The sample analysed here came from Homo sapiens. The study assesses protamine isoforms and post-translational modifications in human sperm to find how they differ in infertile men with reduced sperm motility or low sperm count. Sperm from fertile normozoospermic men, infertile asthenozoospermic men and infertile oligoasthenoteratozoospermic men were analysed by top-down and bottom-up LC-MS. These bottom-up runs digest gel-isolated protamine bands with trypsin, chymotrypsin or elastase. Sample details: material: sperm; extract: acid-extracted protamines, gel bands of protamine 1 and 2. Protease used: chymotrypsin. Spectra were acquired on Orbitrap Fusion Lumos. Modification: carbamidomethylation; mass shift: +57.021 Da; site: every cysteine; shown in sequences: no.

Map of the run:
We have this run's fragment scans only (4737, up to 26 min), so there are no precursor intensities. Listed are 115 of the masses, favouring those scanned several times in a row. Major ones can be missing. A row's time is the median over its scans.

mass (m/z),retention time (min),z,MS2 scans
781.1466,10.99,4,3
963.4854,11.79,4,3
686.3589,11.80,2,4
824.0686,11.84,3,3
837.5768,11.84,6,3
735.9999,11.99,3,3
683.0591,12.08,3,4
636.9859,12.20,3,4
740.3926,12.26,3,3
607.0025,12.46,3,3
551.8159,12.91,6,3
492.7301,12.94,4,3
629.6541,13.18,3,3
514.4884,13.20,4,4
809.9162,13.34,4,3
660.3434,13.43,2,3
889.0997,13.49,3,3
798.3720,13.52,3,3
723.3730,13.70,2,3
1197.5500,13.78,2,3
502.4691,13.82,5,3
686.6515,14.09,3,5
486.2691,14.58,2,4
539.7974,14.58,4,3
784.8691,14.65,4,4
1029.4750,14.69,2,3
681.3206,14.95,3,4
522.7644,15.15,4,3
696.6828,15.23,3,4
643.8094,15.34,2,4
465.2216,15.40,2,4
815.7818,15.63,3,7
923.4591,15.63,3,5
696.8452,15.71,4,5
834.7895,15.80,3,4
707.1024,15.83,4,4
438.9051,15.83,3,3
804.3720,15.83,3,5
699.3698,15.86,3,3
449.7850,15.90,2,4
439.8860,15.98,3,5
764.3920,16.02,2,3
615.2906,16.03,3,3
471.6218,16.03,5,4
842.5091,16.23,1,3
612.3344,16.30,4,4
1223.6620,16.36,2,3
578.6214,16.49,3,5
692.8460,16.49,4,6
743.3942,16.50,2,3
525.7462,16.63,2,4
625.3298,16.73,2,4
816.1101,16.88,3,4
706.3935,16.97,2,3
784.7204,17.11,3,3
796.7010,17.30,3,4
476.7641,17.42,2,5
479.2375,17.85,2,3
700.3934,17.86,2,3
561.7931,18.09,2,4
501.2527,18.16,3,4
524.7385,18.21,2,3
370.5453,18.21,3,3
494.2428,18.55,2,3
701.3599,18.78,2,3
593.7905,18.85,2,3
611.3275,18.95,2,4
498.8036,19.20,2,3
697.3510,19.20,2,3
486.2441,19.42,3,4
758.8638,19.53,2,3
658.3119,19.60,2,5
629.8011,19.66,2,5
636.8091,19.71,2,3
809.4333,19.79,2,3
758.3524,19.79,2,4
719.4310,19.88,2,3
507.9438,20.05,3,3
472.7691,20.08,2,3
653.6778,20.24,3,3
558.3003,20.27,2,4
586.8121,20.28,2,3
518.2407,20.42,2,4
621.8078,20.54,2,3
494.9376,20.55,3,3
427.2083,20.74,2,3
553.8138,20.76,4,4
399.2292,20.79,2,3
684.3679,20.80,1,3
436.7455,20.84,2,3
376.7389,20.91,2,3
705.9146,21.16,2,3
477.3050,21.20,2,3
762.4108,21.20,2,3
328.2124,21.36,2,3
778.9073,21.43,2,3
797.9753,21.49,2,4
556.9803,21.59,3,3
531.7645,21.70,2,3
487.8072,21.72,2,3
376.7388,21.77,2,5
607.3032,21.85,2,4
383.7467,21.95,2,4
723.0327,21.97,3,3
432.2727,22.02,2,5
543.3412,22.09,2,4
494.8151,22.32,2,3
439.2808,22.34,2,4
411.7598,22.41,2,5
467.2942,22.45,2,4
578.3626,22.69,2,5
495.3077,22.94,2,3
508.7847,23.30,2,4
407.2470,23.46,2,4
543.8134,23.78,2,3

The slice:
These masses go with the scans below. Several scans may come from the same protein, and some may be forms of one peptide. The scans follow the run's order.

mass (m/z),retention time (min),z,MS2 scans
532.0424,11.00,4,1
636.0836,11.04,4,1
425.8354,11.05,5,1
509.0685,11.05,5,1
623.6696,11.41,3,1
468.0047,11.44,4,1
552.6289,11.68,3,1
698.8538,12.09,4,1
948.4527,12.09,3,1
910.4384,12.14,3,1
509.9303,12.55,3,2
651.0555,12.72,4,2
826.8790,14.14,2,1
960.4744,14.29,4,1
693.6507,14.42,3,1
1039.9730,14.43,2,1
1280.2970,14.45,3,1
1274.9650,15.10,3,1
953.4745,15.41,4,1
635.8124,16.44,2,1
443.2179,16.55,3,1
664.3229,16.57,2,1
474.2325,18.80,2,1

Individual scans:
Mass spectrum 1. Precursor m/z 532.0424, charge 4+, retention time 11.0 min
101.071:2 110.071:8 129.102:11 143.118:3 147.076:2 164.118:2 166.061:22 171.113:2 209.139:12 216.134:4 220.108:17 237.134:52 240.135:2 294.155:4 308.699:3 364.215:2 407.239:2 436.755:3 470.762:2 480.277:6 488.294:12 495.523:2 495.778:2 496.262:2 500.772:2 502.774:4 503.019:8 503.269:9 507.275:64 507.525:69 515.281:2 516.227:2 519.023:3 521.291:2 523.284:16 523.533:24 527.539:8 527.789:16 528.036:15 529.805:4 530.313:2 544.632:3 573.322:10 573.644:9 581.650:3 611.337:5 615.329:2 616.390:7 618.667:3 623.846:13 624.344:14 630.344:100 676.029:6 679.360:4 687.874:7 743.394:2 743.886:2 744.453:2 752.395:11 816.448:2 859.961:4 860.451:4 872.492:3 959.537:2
Sequence: VHGLSKEQTSVSGAQKGRKQ (confidence 99%)
Peak identities:
y1: 147.076
y4: 488.294
y5: 616.390
y5^2+: 308.699
y6: 744.453
y8^2+: 436.755
y9: 959.537
y9^2+: 480.277
y10^2+: 529.805
y11^2+: 573.322
y12^2+: 623.846
y13^2+: 687.874
y14^2+: 752.395
y15^2+: 816.448
y15^3+: 544.632
y16^2+: 859.961
y16^3+: 573.644
y17^3+: 611.337
y18^3+: 630.344
y19^3+: 676.029
y19^4+: 507.275
b2: 237.134
b3: 294.155
b4: 407.239
y6-NH3^2+: 364.215
y10-NH3^2+: 521.291
y12-NH3^2+: 615.329
y13-NH3^2+: 679.360
y14-H2O^2+: 743.394
y14-NH3^2+: 743.886
a2: 209.139
precursor-H2O^4+: 527.539
precursor-NH3^4+: 527.789
int GL-CO: 143.118
int GL: 171.113
int SK: 216.134
immonium Q: 101.071
immonium H: 110.071
y19^4+ M+1: 507.525
precursor-NH3^4+ M+1: 528.036
y12^2+ M+1: 624.344

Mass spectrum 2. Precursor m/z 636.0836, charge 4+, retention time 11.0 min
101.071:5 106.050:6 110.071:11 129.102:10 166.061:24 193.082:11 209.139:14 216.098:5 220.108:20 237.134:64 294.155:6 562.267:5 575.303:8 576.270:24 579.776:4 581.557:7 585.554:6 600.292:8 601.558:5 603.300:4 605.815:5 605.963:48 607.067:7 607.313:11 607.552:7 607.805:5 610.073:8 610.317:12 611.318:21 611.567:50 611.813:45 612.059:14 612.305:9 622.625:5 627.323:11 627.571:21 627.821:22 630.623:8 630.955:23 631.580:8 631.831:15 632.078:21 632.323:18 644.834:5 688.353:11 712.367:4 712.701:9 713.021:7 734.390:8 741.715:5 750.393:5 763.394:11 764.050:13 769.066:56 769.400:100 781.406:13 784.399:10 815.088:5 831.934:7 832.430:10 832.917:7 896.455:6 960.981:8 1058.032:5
Compared with scan 1, this peptide measures about 416.16 Da heavier. The peaks in common include scan 1's b2 and b3. Shifted by that mass, divided by the ion's charge: scan 1's y8^2+ to 644.834 (y13^2+ here), y9^2+ to 688.353 (y14^2+ here), y11^2+ to 781.406 (y16^2+ here), y12^2+ to 831.934 (y17^2+ here), y16^3+ to 712.367 (y21^3+ here).
Sequence: VHGLSKEQTSVSGAQKGRKQGGSQS (confidence 90%)
Peak identities:
y1: 106.050
y13^2+: 644.834
y14^2+: 688.353
y16^2+: 781.406
y17^2+: 831.934
y21^3+: 712.367
y23^3+: 769.066
y24^4+: 611.318
b2: 237.134
b3: 294.155
b12^2+: 627.323
y2-H2O: 216.098
y12-H2O^2+: 607.313
y12-NH3^2+: 607.805
b7-NH3: 734.390
b11-NH3^2+: 575.303
a2: 209.139
precursor-H2O^4+: 631.580
precursor-NH3^4+: 631.831
immonium Q: 101.071
immonium H: 110.071
y24^4+ M+1: 611.567
y24^4+ M+2: 611.813
y24^4+ M+3: 612.059
precursor-NH3^4+ M+1: 632.078
precursor-NH3^4+ M+2: 632.323
y21^3+ M+1: 712.701
y23^3+ M+1: 769.400
y17^2+ M+1: 832.430

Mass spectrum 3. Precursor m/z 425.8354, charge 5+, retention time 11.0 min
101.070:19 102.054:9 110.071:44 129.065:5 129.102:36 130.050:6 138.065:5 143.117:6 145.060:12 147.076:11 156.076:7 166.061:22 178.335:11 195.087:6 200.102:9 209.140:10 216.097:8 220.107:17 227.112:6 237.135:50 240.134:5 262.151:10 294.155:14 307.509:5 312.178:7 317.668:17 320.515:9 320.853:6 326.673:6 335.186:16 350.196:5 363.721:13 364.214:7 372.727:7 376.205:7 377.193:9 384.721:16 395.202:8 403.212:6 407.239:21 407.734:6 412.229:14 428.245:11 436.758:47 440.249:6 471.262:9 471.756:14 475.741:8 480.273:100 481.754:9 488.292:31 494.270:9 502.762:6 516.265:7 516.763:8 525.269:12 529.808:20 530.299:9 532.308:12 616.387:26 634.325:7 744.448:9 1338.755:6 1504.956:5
The same neutral mass as scan 1, in a different charge state and at about the same time. The peaks in common include scan 1's b4, y1, y4, y5, y6, y8^2+, y9^2+ and y10^2+.
Sequence: VHGLSKEQTSVSGAQKGRKQ (confidence 99%)
Peak identities:
y1: 147.076
y4: 488.292
y5: 616.387
y6: 744.448
y6^2+: 372.727
y8^2+: 436.758
y9^2+: 480.273
y9^3+: 320.515
y10^2+: 529.808
b2: 237.135
b3: 294.155
b4: 407.239
b5: 494.270
b7^2+: 376.205
y1-H2O: 129.065
y1-NH3: 130.050
y4-NH3: 471.262
y6-NH3^2+: 364.214
y8-NH3^2+: 428.245
y9-NH3^2+: 471.756
b9-H2O^2+: 481.754
b10-H2O^2+: 525.269
a2: 209.140
int SG: 145.060
int HG: 195.087
int AQ: 200.102
int SGA: 216.097
int HGLS: 395.202
immonium Q: 101.070
immonium E: 102.054
immonium H: 110.071

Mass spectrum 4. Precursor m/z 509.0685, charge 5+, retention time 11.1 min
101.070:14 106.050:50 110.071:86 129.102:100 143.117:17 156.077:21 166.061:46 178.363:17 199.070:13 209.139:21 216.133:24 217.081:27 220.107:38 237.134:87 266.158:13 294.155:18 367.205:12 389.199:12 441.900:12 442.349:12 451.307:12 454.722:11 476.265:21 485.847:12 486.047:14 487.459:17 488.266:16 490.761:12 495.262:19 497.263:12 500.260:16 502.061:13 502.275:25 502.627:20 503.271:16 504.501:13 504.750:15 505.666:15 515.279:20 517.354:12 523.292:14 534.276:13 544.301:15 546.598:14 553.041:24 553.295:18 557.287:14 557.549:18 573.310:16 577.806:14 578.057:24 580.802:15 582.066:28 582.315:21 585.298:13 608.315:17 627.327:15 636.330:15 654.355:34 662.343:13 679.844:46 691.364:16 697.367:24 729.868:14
The same neutral mass as scan 2, in a different charge state and at about the same time. Recurring here: scan 2's b2, b3, b12^2+ and y1.
Sequence: VHGLSKEQTSVSGAQKGRKQGGSQS (confidence 90%)
Peak identities:
y1: 106.050
y11^2+: 580.802
b2: 237.134
b3: 294.155
b9^2+: 490.761
b10^2+: 534.276
b12^2+: 627.327
b14^2+: 691.364
y2-NH3: 217.081
y13-NH3^2+: 636.330
y14-NH3^2+: 679.844
b5-H2O: 476.265
b7-H2O^2+: 367.205
a2: 209.139
a3: 266.158
precursor-NH3^5+: 505.666
immonium Q: 101.070
immonium H: 110.071

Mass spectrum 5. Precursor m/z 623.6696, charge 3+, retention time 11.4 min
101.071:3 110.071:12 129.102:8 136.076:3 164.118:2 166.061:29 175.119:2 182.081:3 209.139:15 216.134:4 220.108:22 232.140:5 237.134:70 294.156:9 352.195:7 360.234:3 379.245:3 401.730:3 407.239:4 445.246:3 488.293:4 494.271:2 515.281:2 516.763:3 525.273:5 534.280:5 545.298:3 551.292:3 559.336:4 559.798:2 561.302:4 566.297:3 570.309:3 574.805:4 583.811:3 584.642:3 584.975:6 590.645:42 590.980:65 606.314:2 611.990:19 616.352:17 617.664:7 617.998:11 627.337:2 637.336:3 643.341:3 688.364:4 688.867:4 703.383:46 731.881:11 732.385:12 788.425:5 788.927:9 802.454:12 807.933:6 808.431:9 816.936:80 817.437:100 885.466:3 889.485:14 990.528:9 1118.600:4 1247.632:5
Relative to scan 1, the neutral mass is about 256.15 Da lighter. The peaks in common include that scan's b2, b3 and b4. Shifted by that mass, divided by the ion's charge: that scan's y4 to 232.140 (y2 here), y5 to 360.234 (y3 here), y6 to 488.293 (y4 here), y9 to 703.383 (y7 here), y9^2+ to 352.195 (y7^2+ here).
Sequence: VHGLSKEQTSVSGAQKGR (confidence 99%)
Peak identities:
y1: 175.119
y2: 232.140
y3: 360.234
y4: 488.293
y5: 559.336
y6: 616.352
y7: 703.383
y7^2+: 352.195
y8: 802.454
y8^2+: 401.730
y9: 889.485
y9^2+: 445.246
y10: 990.528
y11: 1118.600
y11^2+: 559.798
y12: 1247.632
y13^2+: 688.364
y14^2+: 731.881
y15^2+: 788.425
y16^2+: 816.936
y17^2+: 885.466
y17^3+: 590.645
b2: 237.134
b3: 294.156
b4: 407.239
b5: 494.271
b10^2+: 534.280
b11^2+: 583.811
y16-H2O^2+: 807.933
b10-H2O^2+: 525.273
b11-H2O^2+: 574.805
a2: 209.139
a4: 379.245
precursor-H2O^3+: 617.664
precursor-NH3^3+: 617.998
int SK: 216.134
immonium Q: 101.071
immonium H: 110.071
y17^3+ M+1: 590.980
y13^2+ M+1: 688.867
y14^2+ M+1: 732.385
y15^2+ M+1: 788.927
y16-H2O^2+ M+1: 808.431
y16^2+ M+1: 817.437

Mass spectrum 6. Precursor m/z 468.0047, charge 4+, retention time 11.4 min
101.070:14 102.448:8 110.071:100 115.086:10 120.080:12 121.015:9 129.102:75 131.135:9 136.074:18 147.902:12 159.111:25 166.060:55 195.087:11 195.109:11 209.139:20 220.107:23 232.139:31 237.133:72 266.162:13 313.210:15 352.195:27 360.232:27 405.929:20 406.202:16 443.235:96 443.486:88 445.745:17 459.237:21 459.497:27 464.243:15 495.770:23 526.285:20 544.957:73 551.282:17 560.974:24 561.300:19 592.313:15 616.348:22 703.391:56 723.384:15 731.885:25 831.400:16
Same neutral mass as scan 5, in a different charge state and at about the same time. The peaks in common include scan 5's b2, y2, y3, y6, y7, y7^2+ and y14^2+.
Sequence: VHGLSKEQTSVSGAQKGR (confidence 90%)
Peak identities:
y2: 232.139
y3: 360.232
y6: 616.348
y7: 703.391
y7^2+: 352.195
y10^2+: 495.770
y13^3+: 459.237
y14^2+: 731.885
y16^3+: 544.957
y17^4+: 443.235
b2: 237.133
y11-NH3^2+: 551.282
a2: 209.139
a3: 266.162
int HG: 195.087
immonium Q: 101.070
immonium H: 110.071
y17^4+ M+1: 443.486

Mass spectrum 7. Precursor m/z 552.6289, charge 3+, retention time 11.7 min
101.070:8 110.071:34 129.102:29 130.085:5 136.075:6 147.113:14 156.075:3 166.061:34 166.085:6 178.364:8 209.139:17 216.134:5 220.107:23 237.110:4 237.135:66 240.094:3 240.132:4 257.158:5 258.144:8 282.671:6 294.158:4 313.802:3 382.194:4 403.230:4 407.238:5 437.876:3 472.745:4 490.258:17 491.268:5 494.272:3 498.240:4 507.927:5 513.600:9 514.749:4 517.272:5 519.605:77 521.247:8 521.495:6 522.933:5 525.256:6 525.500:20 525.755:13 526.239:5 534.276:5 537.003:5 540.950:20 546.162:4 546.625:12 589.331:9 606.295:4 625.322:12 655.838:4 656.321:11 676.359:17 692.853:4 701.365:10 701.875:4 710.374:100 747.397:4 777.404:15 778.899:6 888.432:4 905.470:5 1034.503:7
Against scan 5, this peptide measures about 213.12 Da lighter. Shared peaks include scan 5's b2, b3, b4, b5 and b10^2+. Moved by the same mass: scan 5's y3 to 147.113 (y1 here), y6 to 403.230 (y4 here), y7 to 490.258 (y5 here), y8 to 589.331 (y6 here), y9 to 676.359 (y7 here).
Sequence: VHGLSKEQTSVSGAQK (confidence 99%)
Peak identities:
y1: 147.113
y4: 403.230
y5: 490.258
y6: 589.331
y7: 676.359
y8: 777.404
y9: 905.470
y10: 1034.503
y12^2+: 625.322
y14^2+: 710.374
y15^2+: 778.899
y15^3+: 519.605
b2: 237.135
b3: 294.158
b4: 407.238
b5: 494.272
b10^2+: 534.276
b13^2+: 655.838
y1-H2O: 129.102
y1-NH3: 130.085
y2-NH3: 258.144
y9-NH3: 888.432
y14-H2O^2+: 701.365
b10-NH3^2+: 525.755
a2: 209.139
precursor-H2O^3+: 546.625
int SK: 216.134
immonium Q: 101.070
immonium H: 110.071

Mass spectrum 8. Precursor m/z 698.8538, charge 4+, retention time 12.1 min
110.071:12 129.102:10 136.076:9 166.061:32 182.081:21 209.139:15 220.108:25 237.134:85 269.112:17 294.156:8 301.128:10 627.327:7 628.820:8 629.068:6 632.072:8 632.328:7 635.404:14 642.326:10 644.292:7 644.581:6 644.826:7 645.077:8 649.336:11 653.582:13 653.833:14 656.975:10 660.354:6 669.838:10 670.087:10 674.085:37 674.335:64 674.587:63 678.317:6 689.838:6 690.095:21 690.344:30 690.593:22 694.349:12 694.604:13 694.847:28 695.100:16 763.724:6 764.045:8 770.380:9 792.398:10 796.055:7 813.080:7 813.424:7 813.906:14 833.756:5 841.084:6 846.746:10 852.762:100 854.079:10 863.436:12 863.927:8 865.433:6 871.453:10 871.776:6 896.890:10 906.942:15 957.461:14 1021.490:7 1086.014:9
Sequence: VHGLSKEQTSVSGAQKGRKQ[+0.9840]GGSQSSY (confidence 40%); else VHGLSKEQTSVSGAQKGRKQGGSQ[+0.9840]SSY (confidence 40%); else VHGLSKEQTSVSGAQ[+0.9840]KGRKQGGSQSSY (confidence 10%)
Same sequence; the site is what is uncertain.
Peak identities (top candidate):
y1: 182.081
y2: 269.112
y12^2+: 642.326
y15^2+: 770.380
y16^2+: 813.906
y17^2+: 863.436
y18^2+: 906.942
y19^2+: 957.461
y20^2+: 1021.490
y21^2+: 1086.014
y23^3+: 796.055
y24^3+: 833.756
y25^3+: 852.762
y26^4+: 674.085
b2: 237.134
b3: 294.156
b12^2+: 627.327
b19^3+: 660.354
b24^3+: 813.080
a2: 209.139
precursor-H2O^4+: 694.349
precursor-NH3^4+: 694.604
immonium H: 110.071
immonium Y: 136.076
y26^4+ M+1: 674.335
y26^4+ M+2: 674.587

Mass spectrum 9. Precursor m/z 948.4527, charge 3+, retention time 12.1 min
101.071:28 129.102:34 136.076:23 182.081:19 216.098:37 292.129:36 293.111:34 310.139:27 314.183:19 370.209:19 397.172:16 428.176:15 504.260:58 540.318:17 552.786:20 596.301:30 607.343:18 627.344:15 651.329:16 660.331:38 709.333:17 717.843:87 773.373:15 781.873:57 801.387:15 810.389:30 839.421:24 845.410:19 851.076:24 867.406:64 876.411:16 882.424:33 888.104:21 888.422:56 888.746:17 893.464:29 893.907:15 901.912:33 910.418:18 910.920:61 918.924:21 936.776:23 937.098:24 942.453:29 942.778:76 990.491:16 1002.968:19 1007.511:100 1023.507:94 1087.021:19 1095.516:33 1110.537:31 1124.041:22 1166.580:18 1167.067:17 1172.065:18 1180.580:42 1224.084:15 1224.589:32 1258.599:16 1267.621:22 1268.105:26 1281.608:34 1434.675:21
Sequence: GGKAHRGTQNPSQDQGNSPSGKGISSQY (confidence 99%)
Peak identities:
y1: 182.081
y2: 310.139
y3: 397.172
y8: 839.421
y10: 1023.507
y11: 1110.537
y12: 1224.589
y13: 1281.608
y18^2+: 918.924
b4: 314.183
b6: 607.343
b9: 893.464
b10: 1007.511
b10^2+: 504.260
b11^2+: 552.786
b12^2+: 596.301
b13^2+: 660.331
b14: 1434.675
b14^2+: 717.843
b15^2+: 781.873
b16^2+: 810.389
b17^2+: 867.406
b18^2+: 910.920
b20^2+: 1002.968
b22^2+: 1095.516
b23^2+: 1124.041
b24^2+: 1180.580
b25^2+: 1224.084
b26^2+: 1267.621
y2-H2O: 292.129
y2-NH3: 293.111
y18-NH3^2+: 910.418
b10-NH3: 990.491
b13-H2O^2+: 651.329
b14-NH3^2+: 709.333
b15-NH3^2+: 773.373
b16-H2O^2+: 801.387
b18-H2O^2+: 901.912
b22-NH3^2+: 1087.021
b24-NH3^2+: 1172.065
b26-H2O^2+: 1258.599
precursor-H2O^3+: 942.453
precursor-NH3^3+: 942.778
int SQ: 216.098
int PSGK: 370.209
int PSQD: 428.176
immonium Q: 101.071
immonium Y: 136.076

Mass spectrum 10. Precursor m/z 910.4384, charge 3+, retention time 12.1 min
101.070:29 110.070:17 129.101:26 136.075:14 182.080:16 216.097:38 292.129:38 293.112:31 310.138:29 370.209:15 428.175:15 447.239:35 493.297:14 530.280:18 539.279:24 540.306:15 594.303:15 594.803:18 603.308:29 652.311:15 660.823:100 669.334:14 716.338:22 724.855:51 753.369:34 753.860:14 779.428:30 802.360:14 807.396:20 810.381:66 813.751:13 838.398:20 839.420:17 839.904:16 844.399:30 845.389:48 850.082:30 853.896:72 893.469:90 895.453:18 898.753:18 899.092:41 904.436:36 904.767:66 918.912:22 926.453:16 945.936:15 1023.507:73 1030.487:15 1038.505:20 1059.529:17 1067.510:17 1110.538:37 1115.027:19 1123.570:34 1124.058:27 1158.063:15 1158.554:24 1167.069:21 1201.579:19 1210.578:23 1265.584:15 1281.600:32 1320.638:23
Relative to scan 9, the neutral mass is about 114.04 Da lighter. Recurring here: that scan's y1, y2, y8, y10, y11, y13 and y18^2+. Moved by the same mass, divided by the ion's charge: scan 9's b6 to 493.297 (b4 here), b9 to 779.428 (b7 here), b10 to 893.469 (b8 here), b10^2+ to 447.239 (b8^2+ here), b12^2+ to 539.279 (b10^2+ here).
Sequence: KAHRGTQNPSQDQGNSPSGKGISSQY (confidence 99%)
Peak identities:
y1: 182.080
y2: 310.138
y8: 839.420
y9: 926.453
y10: 1023.507
y11: 1110.538
y13: 1281.600
y18^2+: 918.912
y24^2+: 1265.584
b4: 493.297
b7: 779.428
b8: 893.469
b8^2+: 447.239
b10^2+: 539.279
b11^2+: 603.308
b12: 1320.638
b12^2+: 660.823
b13^2+: 724.855
b14^2+: 753.369
b15^2+: 810.381
b16^2+: 853.896
b18^2+: 945.936
b20^2+: 1038.505
b23^2+: 1167.069
b24^2+: 1210.578
y2-H2O: 292.129
y2-NH3: 293.112
b10-H2O: 1059.529
b10-H2O^2+: 530.280
b11-H2O^2+: 594.303
b11-NH3^2+: 594.803
b12-NH3^2+: 652.311
b13-NH3^2+: 716.338
b16-NH3^2+: 845.389
b22-NH3^2+: 1115.027
b23-H2O^2+: 1158.063
b23-NH3^2+: 1158.554
b24-H2O^2+: 1201.579
precursor-H2O^3+: 904.436
precursor-NH3^3+: 904.767
int SQ: 216.097
int PSGK: 370.209
int PSQD: 428.175
immonium Q: 101.070
immonium H: 110.070
immonium Y: 136.075

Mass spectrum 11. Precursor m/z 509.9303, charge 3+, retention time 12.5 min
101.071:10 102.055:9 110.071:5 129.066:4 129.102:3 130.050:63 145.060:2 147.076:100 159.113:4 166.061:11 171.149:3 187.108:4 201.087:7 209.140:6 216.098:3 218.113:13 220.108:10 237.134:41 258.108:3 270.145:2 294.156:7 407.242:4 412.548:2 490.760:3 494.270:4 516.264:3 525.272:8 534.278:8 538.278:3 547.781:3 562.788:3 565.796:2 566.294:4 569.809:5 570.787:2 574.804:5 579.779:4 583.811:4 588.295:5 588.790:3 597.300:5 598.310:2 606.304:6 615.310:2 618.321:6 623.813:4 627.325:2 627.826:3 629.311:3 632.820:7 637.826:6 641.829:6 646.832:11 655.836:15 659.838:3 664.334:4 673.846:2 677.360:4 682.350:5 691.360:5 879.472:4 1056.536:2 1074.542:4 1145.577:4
Compared with scan 7, this peptide measures about 128.10 Da lighter. Shared peaks include scan 7's b2, b3, b4, b5, b10^2+ and b13^2+.
Sequence: VHGLSKEQTSVSGAQ (confidence 99%)
Peak identities:
y1: 147.076
y2: 218.113
b2: 237.134
b3: 294.156
b4: 407.242
b5: 494.270
b8: 879.472
b9^2+: 490.760
b10^2+: 534.278
b11^2+: 583.811
b12^2+: 627.325
b13^2+: 655.836
b14^2+: 691.360
y1-H2O: 129.066
y1-NH3: 130.050
y2-NH3: 201.087
y3-NH3: 258.108
b10-H2O^2+: 525.272
b11-H2O^2+: 574.804
b12-H2O^2+: 618.321
b13-H2O^2+: 646.832
b14-H2O^2+: 682.350
a2: 209.140
int SG: 145.060
int SV-CO: 159.113
int SV: 187.108
int SGA: 216.098
immonium Q: 101.071
immonium E: 102.055
immonium H: 110.071
b12^2+ M+1: 627.826

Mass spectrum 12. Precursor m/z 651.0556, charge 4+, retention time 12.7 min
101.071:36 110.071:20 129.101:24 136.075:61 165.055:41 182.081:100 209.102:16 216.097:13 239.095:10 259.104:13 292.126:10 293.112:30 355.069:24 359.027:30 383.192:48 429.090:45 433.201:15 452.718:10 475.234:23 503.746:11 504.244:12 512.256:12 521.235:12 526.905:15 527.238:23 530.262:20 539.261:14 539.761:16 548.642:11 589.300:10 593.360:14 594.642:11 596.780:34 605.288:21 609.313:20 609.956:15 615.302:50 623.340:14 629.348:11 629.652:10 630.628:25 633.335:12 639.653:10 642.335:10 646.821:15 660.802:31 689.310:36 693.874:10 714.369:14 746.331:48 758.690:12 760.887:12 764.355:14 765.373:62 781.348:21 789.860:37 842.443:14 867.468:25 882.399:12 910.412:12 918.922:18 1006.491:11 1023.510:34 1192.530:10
Relative to scan 10, this peptide measures about 128.10 Da lighter. Recurring here: that scan's y1, y10 and y18^2+. Moved by the same mass, divided by the ion's charge: scan 10's b8 to 765.373 (b7 here), b8^2+ to 383.192 (b7^2+ here), b10^2+ to 475.234 (b9^2+ here), b11^2+ to 539.261 (b10^2+ here), b12 to 1192.530 (b11 here).
Sequence: AHRGTQNPSQDQGNSPSGKGISSQY (confidence 90%)
Peak identities:
y1: 182.081
y10: 1023.510
y10^2+: 512.256
y18^2+: 918.922
b2: 209.102
b7: 765.373
b7^2+: 383.192
b9^2+: 475.234
b10^2+: 539.261
b11: 1192.530
b11^2+: 596.780
b12^2+: 660.802
b13^2+: 689.310
b14^2+: 746.331
b15^2+: 789.860
b15^3+: 526.905
b18^2+: 910.412
y2-H2O: 292.126
y2-NH3: 293.112
y10-NH3: 1006.491
y10-NH3^2+: 503.746
b10-H2O^2+: 530.262
b15-NH3^2+: 781.348
int SQ: 216.097
int GNS: 259.104
immonium Q: 101.071
immonium H: 110.071
immonium Y: 136.075
y10-NH3^2+ M+1: 504.244
b15^3+ M+1: 527.238
b10^2+ M+1: 539.761

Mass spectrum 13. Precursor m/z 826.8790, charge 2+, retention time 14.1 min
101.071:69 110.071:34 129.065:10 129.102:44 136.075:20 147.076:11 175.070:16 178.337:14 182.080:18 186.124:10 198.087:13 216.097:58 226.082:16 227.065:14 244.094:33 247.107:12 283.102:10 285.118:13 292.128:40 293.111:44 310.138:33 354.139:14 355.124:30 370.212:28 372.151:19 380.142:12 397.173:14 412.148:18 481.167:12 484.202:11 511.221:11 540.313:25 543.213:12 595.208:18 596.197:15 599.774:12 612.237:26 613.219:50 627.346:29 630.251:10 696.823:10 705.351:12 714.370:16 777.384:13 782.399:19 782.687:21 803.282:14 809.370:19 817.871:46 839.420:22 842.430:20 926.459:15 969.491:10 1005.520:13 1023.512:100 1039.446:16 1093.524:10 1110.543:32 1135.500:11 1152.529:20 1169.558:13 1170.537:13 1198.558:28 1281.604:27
Compared with scan 10, the neutral mass is about 1076.55 Da lighter. Recurring here: scan 10's y1, y2, y8, y9, y10, y11 and y13. Shifted by that mass: that scan's b12 to 244.094 (b2 here).
Sequence: QDQGNSPSGKGISSQY (confidence 99%)
Peak identities:
y1: 182.080
y2: 310.138
y3: 397.173
y4: 484.202
y7: 782.399
y8: 839.420
y9: 926.459
y10: 1023.512
y11: 1110.543
y13: 1281.604
b2: 244.094
b3: 372.151
b5: 543.213
b6: 630.251
b12: 1169.558
y2-H2O: 292.128
y2-NH3: 293.111
y3-NH3: 380.142
y10-H2O: 1005.520
y11-NH3: 1093.524
y14-NH3^2+: 696.823
b2-H2O: 226.082
b2-NH3: 227.065
b3-H2O: 354.139
b3-NH3: 355.124
b4-NH3: 412.148
b6-H2O: 612.237
b6-NH3: 613.219
b11-NH3: 1039.446
b12-NH3: 1152.529
a1: 101.071
a2: 216.097
precursor-H2O^2+: 817.871
int SS-CO: 147.076
int SS: 175.070
int GK: 186.124
int PSGKGI: 540.313
immonium Y: 136.075

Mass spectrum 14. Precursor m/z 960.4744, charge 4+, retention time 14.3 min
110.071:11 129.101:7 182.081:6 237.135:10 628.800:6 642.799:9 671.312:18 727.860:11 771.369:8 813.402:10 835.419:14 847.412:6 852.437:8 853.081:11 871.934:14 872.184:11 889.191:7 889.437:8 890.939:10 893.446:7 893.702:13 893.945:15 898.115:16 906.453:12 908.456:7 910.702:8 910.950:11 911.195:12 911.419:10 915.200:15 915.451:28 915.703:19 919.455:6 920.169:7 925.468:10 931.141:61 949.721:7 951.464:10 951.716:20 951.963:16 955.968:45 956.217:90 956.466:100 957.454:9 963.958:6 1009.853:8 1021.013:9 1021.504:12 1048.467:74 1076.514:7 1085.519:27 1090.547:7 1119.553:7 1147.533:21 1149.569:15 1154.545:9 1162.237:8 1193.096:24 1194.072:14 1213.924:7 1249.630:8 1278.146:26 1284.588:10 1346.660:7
Sequence: SNTEERLW[+31.9898]VHGLSKEQTSVSGAQKGRKQGGSQSSY (confidence 35%); else something unlisted (confidence 65%)
Peak identities:
y1: 182.081
y11: 1154.545
y16^2+: 813.402
y18^2+: 906.453
y20^2+: 1021.013
y21^2+: 1085.519
y22^2+: 1149.569
y23^2+: 1193.096
y24^2+: 1249.630
y25^2+: 1278.146
y25^3+: 852.437
y26^2+: 1346.660
y26^3+: 898.115
y27^3+: 931.141
b8: 1048.467
b9: 1147.533
b10: 1284.588
b10^2+: 642.799
b11^2+: 671.312
b12^2+: 727.860
b13^2+: 771.369
b14^2+: 835.419
b16^2+: 963.958
b23^3+: 853.081
y21-H2O^2+: 1076.514
b15-H2O^2+: 890.939
precursor-H2O^4+: 955.968
precursor-NH3^4+: 956.217
int VH: 237.135
immonium H: 110.071
precursor-NH3^4+ M+1: 956.466

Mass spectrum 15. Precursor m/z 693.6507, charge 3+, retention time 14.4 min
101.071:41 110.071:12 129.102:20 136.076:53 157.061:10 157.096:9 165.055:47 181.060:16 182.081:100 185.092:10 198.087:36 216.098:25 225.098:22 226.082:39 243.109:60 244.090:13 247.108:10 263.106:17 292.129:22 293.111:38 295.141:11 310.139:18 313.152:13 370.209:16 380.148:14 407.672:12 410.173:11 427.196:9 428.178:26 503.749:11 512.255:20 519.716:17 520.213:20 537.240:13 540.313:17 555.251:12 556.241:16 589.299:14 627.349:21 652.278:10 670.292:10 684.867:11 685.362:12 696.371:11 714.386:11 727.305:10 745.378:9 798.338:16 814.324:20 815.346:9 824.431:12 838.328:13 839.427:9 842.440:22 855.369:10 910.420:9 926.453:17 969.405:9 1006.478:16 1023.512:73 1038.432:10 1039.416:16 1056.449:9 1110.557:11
Against scan 13, the neutral mass is about 426.19 Da heavier. Shared peaks include scan 13's y1, y2, y8, y9, y10 and y11. Moved by the same mass: that scan's b2 to 670.292 (b6 here), b3 to 798.338 (b7 here), b5 to 969.405 (b9 here), b6 to 1056.449 (b10 here).
Sequence: QNPSQDQGNSPSGKGISSQY (confidence 99%)
Peak identities:
y1: 182.081
y2: 310.139
y8: 839.427
y9: 926.453
y10: 1023.512
y10^2+: 512.255
y11: 1110.557
b2: 243.109
b4: 427.196
b5: 555.251
b6: 670.292
b7: 798.338
b8: 855.369
b9: 969.405
b10: 1056.449
y2-H2O: 292.129
y2-NH3: 293.111
y3-NH3: 380.148
y10-NH3: 1006.478
y10-NH3^2+: 503.749
y18-NH3^2+: 910.420
b2-H2O: 225.098
b2-NH3: 226.082
b4-NH3: 410.173
b5-H2O: 537.240
b6-H2O: 652.278
b8-NH3: 838.328
b10-H2O: 1038.432
b10-NH3: 1039.416
a1: 101.071
int PS-CO: 157.096
int PS: 185.092
int SQ-H2O: 198.087
int SQ: 216.098
int PSQ-H2O: 295.141
int PSQ: 313.152
int PSGK: 370.209
int PSQD: 428.178
int PSGKGI: 540.313
int PSQDQ: 556.241
immonium Y: 136.076

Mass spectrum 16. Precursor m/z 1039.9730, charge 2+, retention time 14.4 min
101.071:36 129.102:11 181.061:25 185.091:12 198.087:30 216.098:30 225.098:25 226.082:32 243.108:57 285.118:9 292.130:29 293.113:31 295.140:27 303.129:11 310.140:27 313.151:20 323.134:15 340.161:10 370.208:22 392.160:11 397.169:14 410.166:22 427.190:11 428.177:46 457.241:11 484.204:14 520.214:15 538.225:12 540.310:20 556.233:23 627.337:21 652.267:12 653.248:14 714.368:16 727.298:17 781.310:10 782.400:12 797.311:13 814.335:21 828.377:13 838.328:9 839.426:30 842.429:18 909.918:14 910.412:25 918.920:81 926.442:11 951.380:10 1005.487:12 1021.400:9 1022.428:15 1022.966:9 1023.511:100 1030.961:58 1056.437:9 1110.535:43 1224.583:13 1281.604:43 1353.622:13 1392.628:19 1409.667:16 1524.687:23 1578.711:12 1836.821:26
The same neutral mass as scan 15, in a different charge state and at about the same time. Recurring here: scan 15's b2, b4, b10, y2, y8, y9, y10 and y11.
Sequence: QNPSQDQGNSPSGKGISSQY (confidence 99%)
Peak identities:
y2: 310.140
y3: 397.169
y4: 484.204
y7: 782.400
y8: 839.426
y9: 926.442
y10: 1023.511
y11: 1110.535
y12: 1224.583
y13: 1281.604
y14: 1409.667
y15: 1524.687
y18: 1836.821
y18^2+: 918.920
b2: 243.108
b3: 340.161
b4: 427.190
b10: 1056.437
y2-H2O: 292.130
y2-NH3: 293.113
y10-H2O: 1005.487
y14-NH3: 1392.628
y18-H2O^2+: 909.918
y18-NH3^2+: 910.412
b2-H2O: 225.098
b2-NH3: 226.082
b3-NH3: 323.134
b4-NH3: 410.166
b5-NH3: 538.225
b6-H2O: 652.267
b6-NH3: 653.248
b7-NH3: 781.310
b8-NH3: 838.328
b9-H2O: 951.380
b16-NH3: 1578.711
a1: 101.071
precursor-H2O^2+: 1030.961
int PS: 185.091
int SQ-H2O: 198.087
int SQ: 216.098
int SSQ-H2O: 285.118
int PSQ-H2O: 295.140
int SSQ: 303.129
int PSQ: 313.151
int PSGK: 370.208
int PSQD: 428.177
int PSGKGI: 540.310
int PSQDQ: 556.233

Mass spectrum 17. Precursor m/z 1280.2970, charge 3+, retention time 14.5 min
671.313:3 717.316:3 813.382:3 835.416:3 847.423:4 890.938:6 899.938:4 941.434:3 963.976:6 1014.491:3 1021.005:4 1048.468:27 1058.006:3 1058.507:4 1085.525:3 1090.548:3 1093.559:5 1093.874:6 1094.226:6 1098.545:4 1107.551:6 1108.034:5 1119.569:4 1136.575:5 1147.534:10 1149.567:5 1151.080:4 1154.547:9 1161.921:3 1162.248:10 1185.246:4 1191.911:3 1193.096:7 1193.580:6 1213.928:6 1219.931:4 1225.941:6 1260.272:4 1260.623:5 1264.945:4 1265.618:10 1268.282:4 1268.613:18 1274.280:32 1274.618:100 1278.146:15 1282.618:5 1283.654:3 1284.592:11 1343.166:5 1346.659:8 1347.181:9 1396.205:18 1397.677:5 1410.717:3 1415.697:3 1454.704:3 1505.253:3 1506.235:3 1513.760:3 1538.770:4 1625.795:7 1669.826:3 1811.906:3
Sequence: SNTEERLW[+31.9898]VHGLSKEQTSVSGAQKGRKQGGSQSSY (confidence 90%)
Peak identities:
y9: 941.434
y11: 1154.547
y13: 1410.717
y15: 1538.770
y16: 1625.795
y18: 1811.906
y20^2+: 1021.005
y21^2+: 1085.525
y22^2+: 1149.567
y23^2+: 1193.096
y25^2+: 1278.146
y26^2+: 1346.659
y27^2+: 1396.205
y28^2+: 1505.253
b6: 717.316
b8: 1048.468
b9: 1147.534
b10: 1284.592
b11^2+: 671.313
b12: 1454.704
b14: 1669.826
b14^2+: 835.416
b15^2+: 899.938
b16^2+: 963.976
b17^2+: 1014.491
b18^2+: 1058.006
b19^2+: 1107.551
b24^2+: 1343.166
b27^2+: 1513.760
y12-NH3: 1265.618
b7-NH3: 813.382
b15-H2O^2+: 890.938
b19-H2O^2+: 1098.545
precursor-H2O^3+: 1274.280
precursor-NH3^3+: 1274.618
b18^2+ M+1: 1058.507

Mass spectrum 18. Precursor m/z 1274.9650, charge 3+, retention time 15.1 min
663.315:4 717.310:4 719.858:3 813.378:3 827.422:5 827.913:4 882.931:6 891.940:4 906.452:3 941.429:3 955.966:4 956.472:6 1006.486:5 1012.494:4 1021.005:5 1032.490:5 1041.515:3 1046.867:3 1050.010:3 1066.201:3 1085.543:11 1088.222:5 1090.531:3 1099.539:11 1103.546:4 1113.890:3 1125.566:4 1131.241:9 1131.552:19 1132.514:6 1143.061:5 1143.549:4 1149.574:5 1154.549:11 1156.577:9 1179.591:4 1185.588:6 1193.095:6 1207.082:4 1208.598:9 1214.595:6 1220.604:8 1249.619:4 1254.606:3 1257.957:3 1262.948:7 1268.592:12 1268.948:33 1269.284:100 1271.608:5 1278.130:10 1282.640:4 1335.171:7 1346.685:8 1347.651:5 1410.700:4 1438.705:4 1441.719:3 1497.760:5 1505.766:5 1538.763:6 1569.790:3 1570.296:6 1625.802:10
Compared with scan 17, this peptide measures about 16.00 Da lighter. Shared peaks include that scan's y15, y16, y20^2+, y21^2+, y22^2+, y23^2+, y25^2+ and y26^2+. Moved by the same mass, divided by the ion's charge: scan 17's b8 to 1032.490, b9 to 1131.552, b10 to 1268.592, b11^2+ to 663.315, b12 to 1438.705.
Sequence: SNTEERLW[+15.9949]VHGLSKEQTSVSGAQKGRKQGGSQSSY (confidence 70%); else something unlisted (confidence 30%)
Peak identities:
y9: 941.429
y11: 1154.549
y12: 1282.640
y13: 1410.700
y15: 1538.763
y16: 1625.802
y18^2+: 906.452
y20^2+: 1021.005
y21^2+: 1085.543
y22^2+: 1149.574
y23^2+: 1193.095
y24^2+: 1249.619
y25^2+: 1278.130
y26^2+: 1346.685
b6: 717.310
b8: 1032.490
b9: 1131.552
b10: 1268.592
b11^2+: 663.315
b12: 1438.705
b12^2+: 719.858
b14^2+: 827.422
b15^2+: 891.940
b16^2+: 955.966
b17^2+: 1006.486
b18^2+: 1050.010
b19^2+: 1099.539
b20^2+: 1143.061
b22^2+: 1207.082
b24^2+: 1335.171
b26^2+: 1441.719
b27^2+: 1505.766
b28^2+: 1569.790
y20-NH3^2+: 1012.494
b7-NH3: 813.378
b15-H2O^2+: 882.931
b18-NH3^2+: 1041.515
b19-H2O^2+: 1090.531
a9: 1103.546
precursor-H2O^3+: 1268.948
precursor-NH3^3+: 1269.284
b16^2+ M+1: 956.472
b28^2+ M+1: 1570.296

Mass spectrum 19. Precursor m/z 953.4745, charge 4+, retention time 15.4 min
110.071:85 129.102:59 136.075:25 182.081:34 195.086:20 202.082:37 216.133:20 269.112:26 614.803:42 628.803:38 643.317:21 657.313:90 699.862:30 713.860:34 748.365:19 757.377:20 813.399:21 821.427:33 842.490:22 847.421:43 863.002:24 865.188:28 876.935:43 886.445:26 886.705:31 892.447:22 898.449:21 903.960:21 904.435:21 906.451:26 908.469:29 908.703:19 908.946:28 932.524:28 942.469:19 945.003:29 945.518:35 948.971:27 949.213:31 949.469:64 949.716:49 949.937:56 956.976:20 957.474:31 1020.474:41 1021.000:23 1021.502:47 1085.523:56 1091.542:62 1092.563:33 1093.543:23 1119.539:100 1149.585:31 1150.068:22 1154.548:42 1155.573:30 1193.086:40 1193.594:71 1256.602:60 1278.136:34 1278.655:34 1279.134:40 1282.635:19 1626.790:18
Against scan 17, the neutral mass is about 28.00 Da lighter. The peaks in common include that scan's y11, y20^2+, y21^2+, y22^2+, y23^2+ and y25^2+. Shifted by that mass, divided by the ion's charge: that scan's b8 to 1020.474, b9 to 1119.539, b10 to 1256.602, b11^2+ to 657.313, b14^2+ to 821.427.
Sequence: SNTEERLW[+3.9949]VHGLSKEQTSVSGAQKGRKQGGSQSSY (confidence 80%); else something unlisted (confidence 20%)
Peak identities:
y1: 182.081
y2: 269.112
y11: 1154.548
y12: 1282.635
y16^2+: 813.399
y18^2+: 906.451
y19^2+: 956.976
y20^2+: 1021.000
y21^2+: 1085.523
y22^2+: 1149.585
y23^2+: 1193.086
y25^2+: 1278.136
b2: 202.082
b8: 1020.474
b9: 1119.539
b10: 1256.602
b10^2+: 628.803
b11^2+: 657.313
b12^2+: 713.860
b13^2+: 757.377
b14^2+: 821.427
b19^2+: 1093.543
b24^3+: 886.445
b26^3+: 957.474
b13-H2O^2+: 748.365
b15-H2O^2+: 876.935
a9: 1091.542
precursor-H2O^4+: 948.971
precursor-NH3^4+: 949.213
int HG: 195.086
int SK: 216.133
immonium H: 110.071
immonium Y: 136.075
precursor-NH3^4+ M+1: 949.469
precursor-NH3^4+ M+2: 949.716
y20^2+ M+1: 1021.502
y23^2+ M+1: 1193.594

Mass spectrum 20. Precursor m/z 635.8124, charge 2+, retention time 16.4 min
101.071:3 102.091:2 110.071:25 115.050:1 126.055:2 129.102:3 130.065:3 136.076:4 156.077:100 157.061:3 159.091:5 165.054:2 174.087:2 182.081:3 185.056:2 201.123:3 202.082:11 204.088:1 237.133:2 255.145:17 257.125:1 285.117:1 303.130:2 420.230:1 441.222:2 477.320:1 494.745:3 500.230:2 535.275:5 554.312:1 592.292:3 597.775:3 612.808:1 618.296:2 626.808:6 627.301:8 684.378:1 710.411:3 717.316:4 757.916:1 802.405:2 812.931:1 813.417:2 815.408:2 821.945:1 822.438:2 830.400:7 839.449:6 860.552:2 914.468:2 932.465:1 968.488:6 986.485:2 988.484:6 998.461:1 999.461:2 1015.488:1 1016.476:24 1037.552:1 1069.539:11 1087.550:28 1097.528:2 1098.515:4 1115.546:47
Sequence: SNTEERLWVH (confidence 99%)
Peak identities:
y1: 156.077
y2: 255.145
y3: 441.222
y4: 554.312
y5: 710.411
y6: 839.449
y6^2+: 420.230
y7: 968.488
y8: 1069.539
y8^2+: 535.275
y9^2+: 592.292
b2: 202.082
b3: 303.130
b6: 717.316
b7: 830.400
b8: 1016.476
b9: 1115.546
y2-H2O: 237.133
b2-NH3: 185.056
b3-H2O: 285.117
b8-H2O: 998.461
b8-NH3: 999.461
b8-NH3^2+: 500.230
b9-H2O: 1097.528
b9-NH3: 1098.515
a2: 174.087
a7: 802.405
a8: 988.484
a9: 1087.550
precursor-H2O^2+: 626.808
precursor-NH3^2+: 627.301
immonium H: 110.071
immonium W: 159.091

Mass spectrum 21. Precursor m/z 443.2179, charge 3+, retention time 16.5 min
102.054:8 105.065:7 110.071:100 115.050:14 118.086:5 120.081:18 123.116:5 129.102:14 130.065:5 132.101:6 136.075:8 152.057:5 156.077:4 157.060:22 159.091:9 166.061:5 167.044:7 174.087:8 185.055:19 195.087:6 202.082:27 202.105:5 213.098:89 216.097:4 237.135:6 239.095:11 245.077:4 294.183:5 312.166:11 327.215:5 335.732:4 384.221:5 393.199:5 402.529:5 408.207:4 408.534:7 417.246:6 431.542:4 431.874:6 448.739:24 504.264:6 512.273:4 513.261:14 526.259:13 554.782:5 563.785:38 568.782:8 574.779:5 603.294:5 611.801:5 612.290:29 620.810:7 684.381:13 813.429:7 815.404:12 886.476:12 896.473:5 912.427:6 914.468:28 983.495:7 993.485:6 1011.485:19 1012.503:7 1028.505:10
Relative to scan 20, the neutral mass is about 57.02 Da heavier. Recurring here: scan 20's b2. Shifted by that mass, divided by the ion's charge: that scan's y1 to 213.098 (y2 here), y2 to 312.166 (y3 here), y6 to 896.473 (y7 here), y6^2+ to 448.739 (y7^2+ here), y8^2+ to 563.785 (y9^2+ here).
Sequence: SNTEERLWVHG (confidence 99%)
Peak identities:
y2: 213.098
y3: 312.166
y6^2+: 384.221
y7: 896.473
y7^2+: 448.739
y8^2+: 513.261
y9^2+: 563.785
y10^2+: 620.810
b2: 202.082
y2-H2O: 195.087
y9-H2O^2+: 554.782
y10-H2O^2+: 611.801
y10-NH3^2+: 612.290
b2-NH3: 185.055
a2: 174.087
int NT: 216.097
int VH: 237.135
immonium E: 102.054
immonium H: 110.071
immonium W: 159.091

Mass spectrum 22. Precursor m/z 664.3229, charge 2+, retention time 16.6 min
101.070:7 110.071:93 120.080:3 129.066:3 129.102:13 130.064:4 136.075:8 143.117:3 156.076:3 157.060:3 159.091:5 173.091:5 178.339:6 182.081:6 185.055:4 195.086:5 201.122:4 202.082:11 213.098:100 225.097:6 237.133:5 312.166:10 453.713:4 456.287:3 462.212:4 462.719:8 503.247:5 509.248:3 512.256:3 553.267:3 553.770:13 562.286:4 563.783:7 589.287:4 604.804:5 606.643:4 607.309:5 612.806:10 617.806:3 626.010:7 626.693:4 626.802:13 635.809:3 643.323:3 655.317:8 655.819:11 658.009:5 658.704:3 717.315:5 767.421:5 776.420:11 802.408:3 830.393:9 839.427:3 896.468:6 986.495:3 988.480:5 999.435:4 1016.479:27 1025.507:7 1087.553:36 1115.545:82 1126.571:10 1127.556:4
Same neutral mass as scan 21, in a different charge state and at about the same time. Shared peaks include scan 21's b2, y2, y3, y7 and y9^2+.
Sequence: SNTEERLWVHG (confidence 99%)
Peak identities:
y2: 213.098
y3: 312.166
y6: 767.421
y7: 896.468
y8: 1025.507
y9: 1126.571
y9^2+: 563.783
b2: 202.082
b6: 717.315
b7: 830.393
b8: 1016.479
b9: 1115.545
b10^2+: 626.802
y2-H2O: 195.086
b2-NH3: 185.055
b10-H2O^2+: 617.806
a7: 802.408
a8: 988.480
a9: 1087.553
precursor-H2O^2+: 655.317
int VH: 237.133
immonium H: 110.071
immonium W: 159.091
precursor-H2O^2+ M+1: 655.819

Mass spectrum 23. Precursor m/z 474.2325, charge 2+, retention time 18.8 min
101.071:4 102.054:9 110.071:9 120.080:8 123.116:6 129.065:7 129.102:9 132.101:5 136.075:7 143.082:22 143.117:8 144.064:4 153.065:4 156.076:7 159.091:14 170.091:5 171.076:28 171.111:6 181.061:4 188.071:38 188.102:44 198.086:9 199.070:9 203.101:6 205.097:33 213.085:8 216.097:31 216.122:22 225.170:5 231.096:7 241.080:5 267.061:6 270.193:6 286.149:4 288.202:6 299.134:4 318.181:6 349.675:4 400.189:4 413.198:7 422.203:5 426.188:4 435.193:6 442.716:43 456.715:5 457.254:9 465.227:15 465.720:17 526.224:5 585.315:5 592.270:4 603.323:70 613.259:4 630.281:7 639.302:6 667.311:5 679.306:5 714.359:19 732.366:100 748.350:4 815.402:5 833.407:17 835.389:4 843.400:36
Sequence: NTEERLW (confidence 99%)
Peak identities:
y1: 205.097
y2: 318.181
y4: 603.323
y5: 732.366
y6: 833.407
b2: 216.097
b5: 630.281
y3-NH3: 457.254
y4-H2O: 585.315
y5-H2O: 714.359
y6-H2O: 815.402
b2-H2O: 198.086
b2-NH3: 199.070
b5-NH3: 613.259
a2: 188.102
precursor-H2O^2+: 465.227
precursor-NH3^2+: 465.720
int TE-CO: 203.101
int TE-H2O: 213.085
int TE: 231.096
int RL: 270.193
int ER: 286.149
immonium E: 102.054
immonium W: 159.091

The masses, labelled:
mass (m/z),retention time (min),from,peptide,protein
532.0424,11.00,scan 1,VHGLSKEQTSVSGAQKGRKQ,SEMG1
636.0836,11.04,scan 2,VHGLSKEQTSVSGAQKGRKQGGSQS,SEMG1
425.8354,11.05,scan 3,VHGLSKEQTSVSGAQKGRKQ,SEMG1
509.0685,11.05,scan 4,VHGLSKEQTSVSGAQKGRKQGGSQS,SEMG1
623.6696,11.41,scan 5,VHGLSKEQTSVSGAQKGR,SEMG1
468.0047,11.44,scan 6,VHGLSKEQTSVSGAQKGR,SEMG1
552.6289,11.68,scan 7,VHGLSKEQTSVSGAQK,SEMG1
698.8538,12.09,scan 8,VHGLSKEQTSVSGAQKGRKQ[+0.9840]GGSQSSY (site uncertain),SEMG1
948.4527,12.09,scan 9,GGKAHRGTQNPSQDQGNSPSGKGISSQY,SEMG1
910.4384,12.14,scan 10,KAHRGTQNPSQDQGNSPSGKGISSQY,SEMG1
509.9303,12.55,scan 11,VHGLSKEQTSVSGAQ,SEMG1
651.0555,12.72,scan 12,AHRGTQNPSQDQGNSPSGKGISSQY,SEMG1
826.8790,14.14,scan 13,QDQGNSPSGKGISSQY,SEMG1
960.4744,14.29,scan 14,SNTEERLW[+31.9898]VHGLSKEQTSVSGAQKGRKQGGSQSSY (only a guess),"SEMG1, if the peptide is right"
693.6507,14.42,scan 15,QNPSQDQGNSPSGKGISSQY,SEMG1
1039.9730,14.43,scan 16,QNPSQDQGNSPSGKGISSQY,SEMG1
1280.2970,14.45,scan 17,SNTEERLW[+31.9898]VHGLSKEQTSVSGAQKGRKQGGSQSSY,SEMG1
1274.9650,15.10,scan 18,SNTEERLW[+15.9949]VHGLSKEQTSVSGAQKGRKQGGSQSSY (uncertain),"SEMG1, if the peptide is right"
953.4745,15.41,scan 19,SNTEERLW[+3.9949]VHGLSKEQTSVSGAQKGRKQGGSQSSY (uncertain),"SEMG1, if the peptide is right"
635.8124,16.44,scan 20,SNTEERLWVH,SEMG1
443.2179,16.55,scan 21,SNTEERLWVHG,SEMG1
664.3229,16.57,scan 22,SNTEERLWVHG,SEMG1
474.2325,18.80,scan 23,NTEERLW,SEMG1

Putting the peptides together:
- Scans 1, 2, 3, 4, 5, 6, 7, 8, 9, 10, 11, 12, 13, 15, 16, 17, 20, 21, 22 and 23: 15 peptides of Semenogelin-1 (SEMG1, P04279). These scans cover residues 132-194 of its 462 residues. Scans 14, 18 and 19 may belong here too.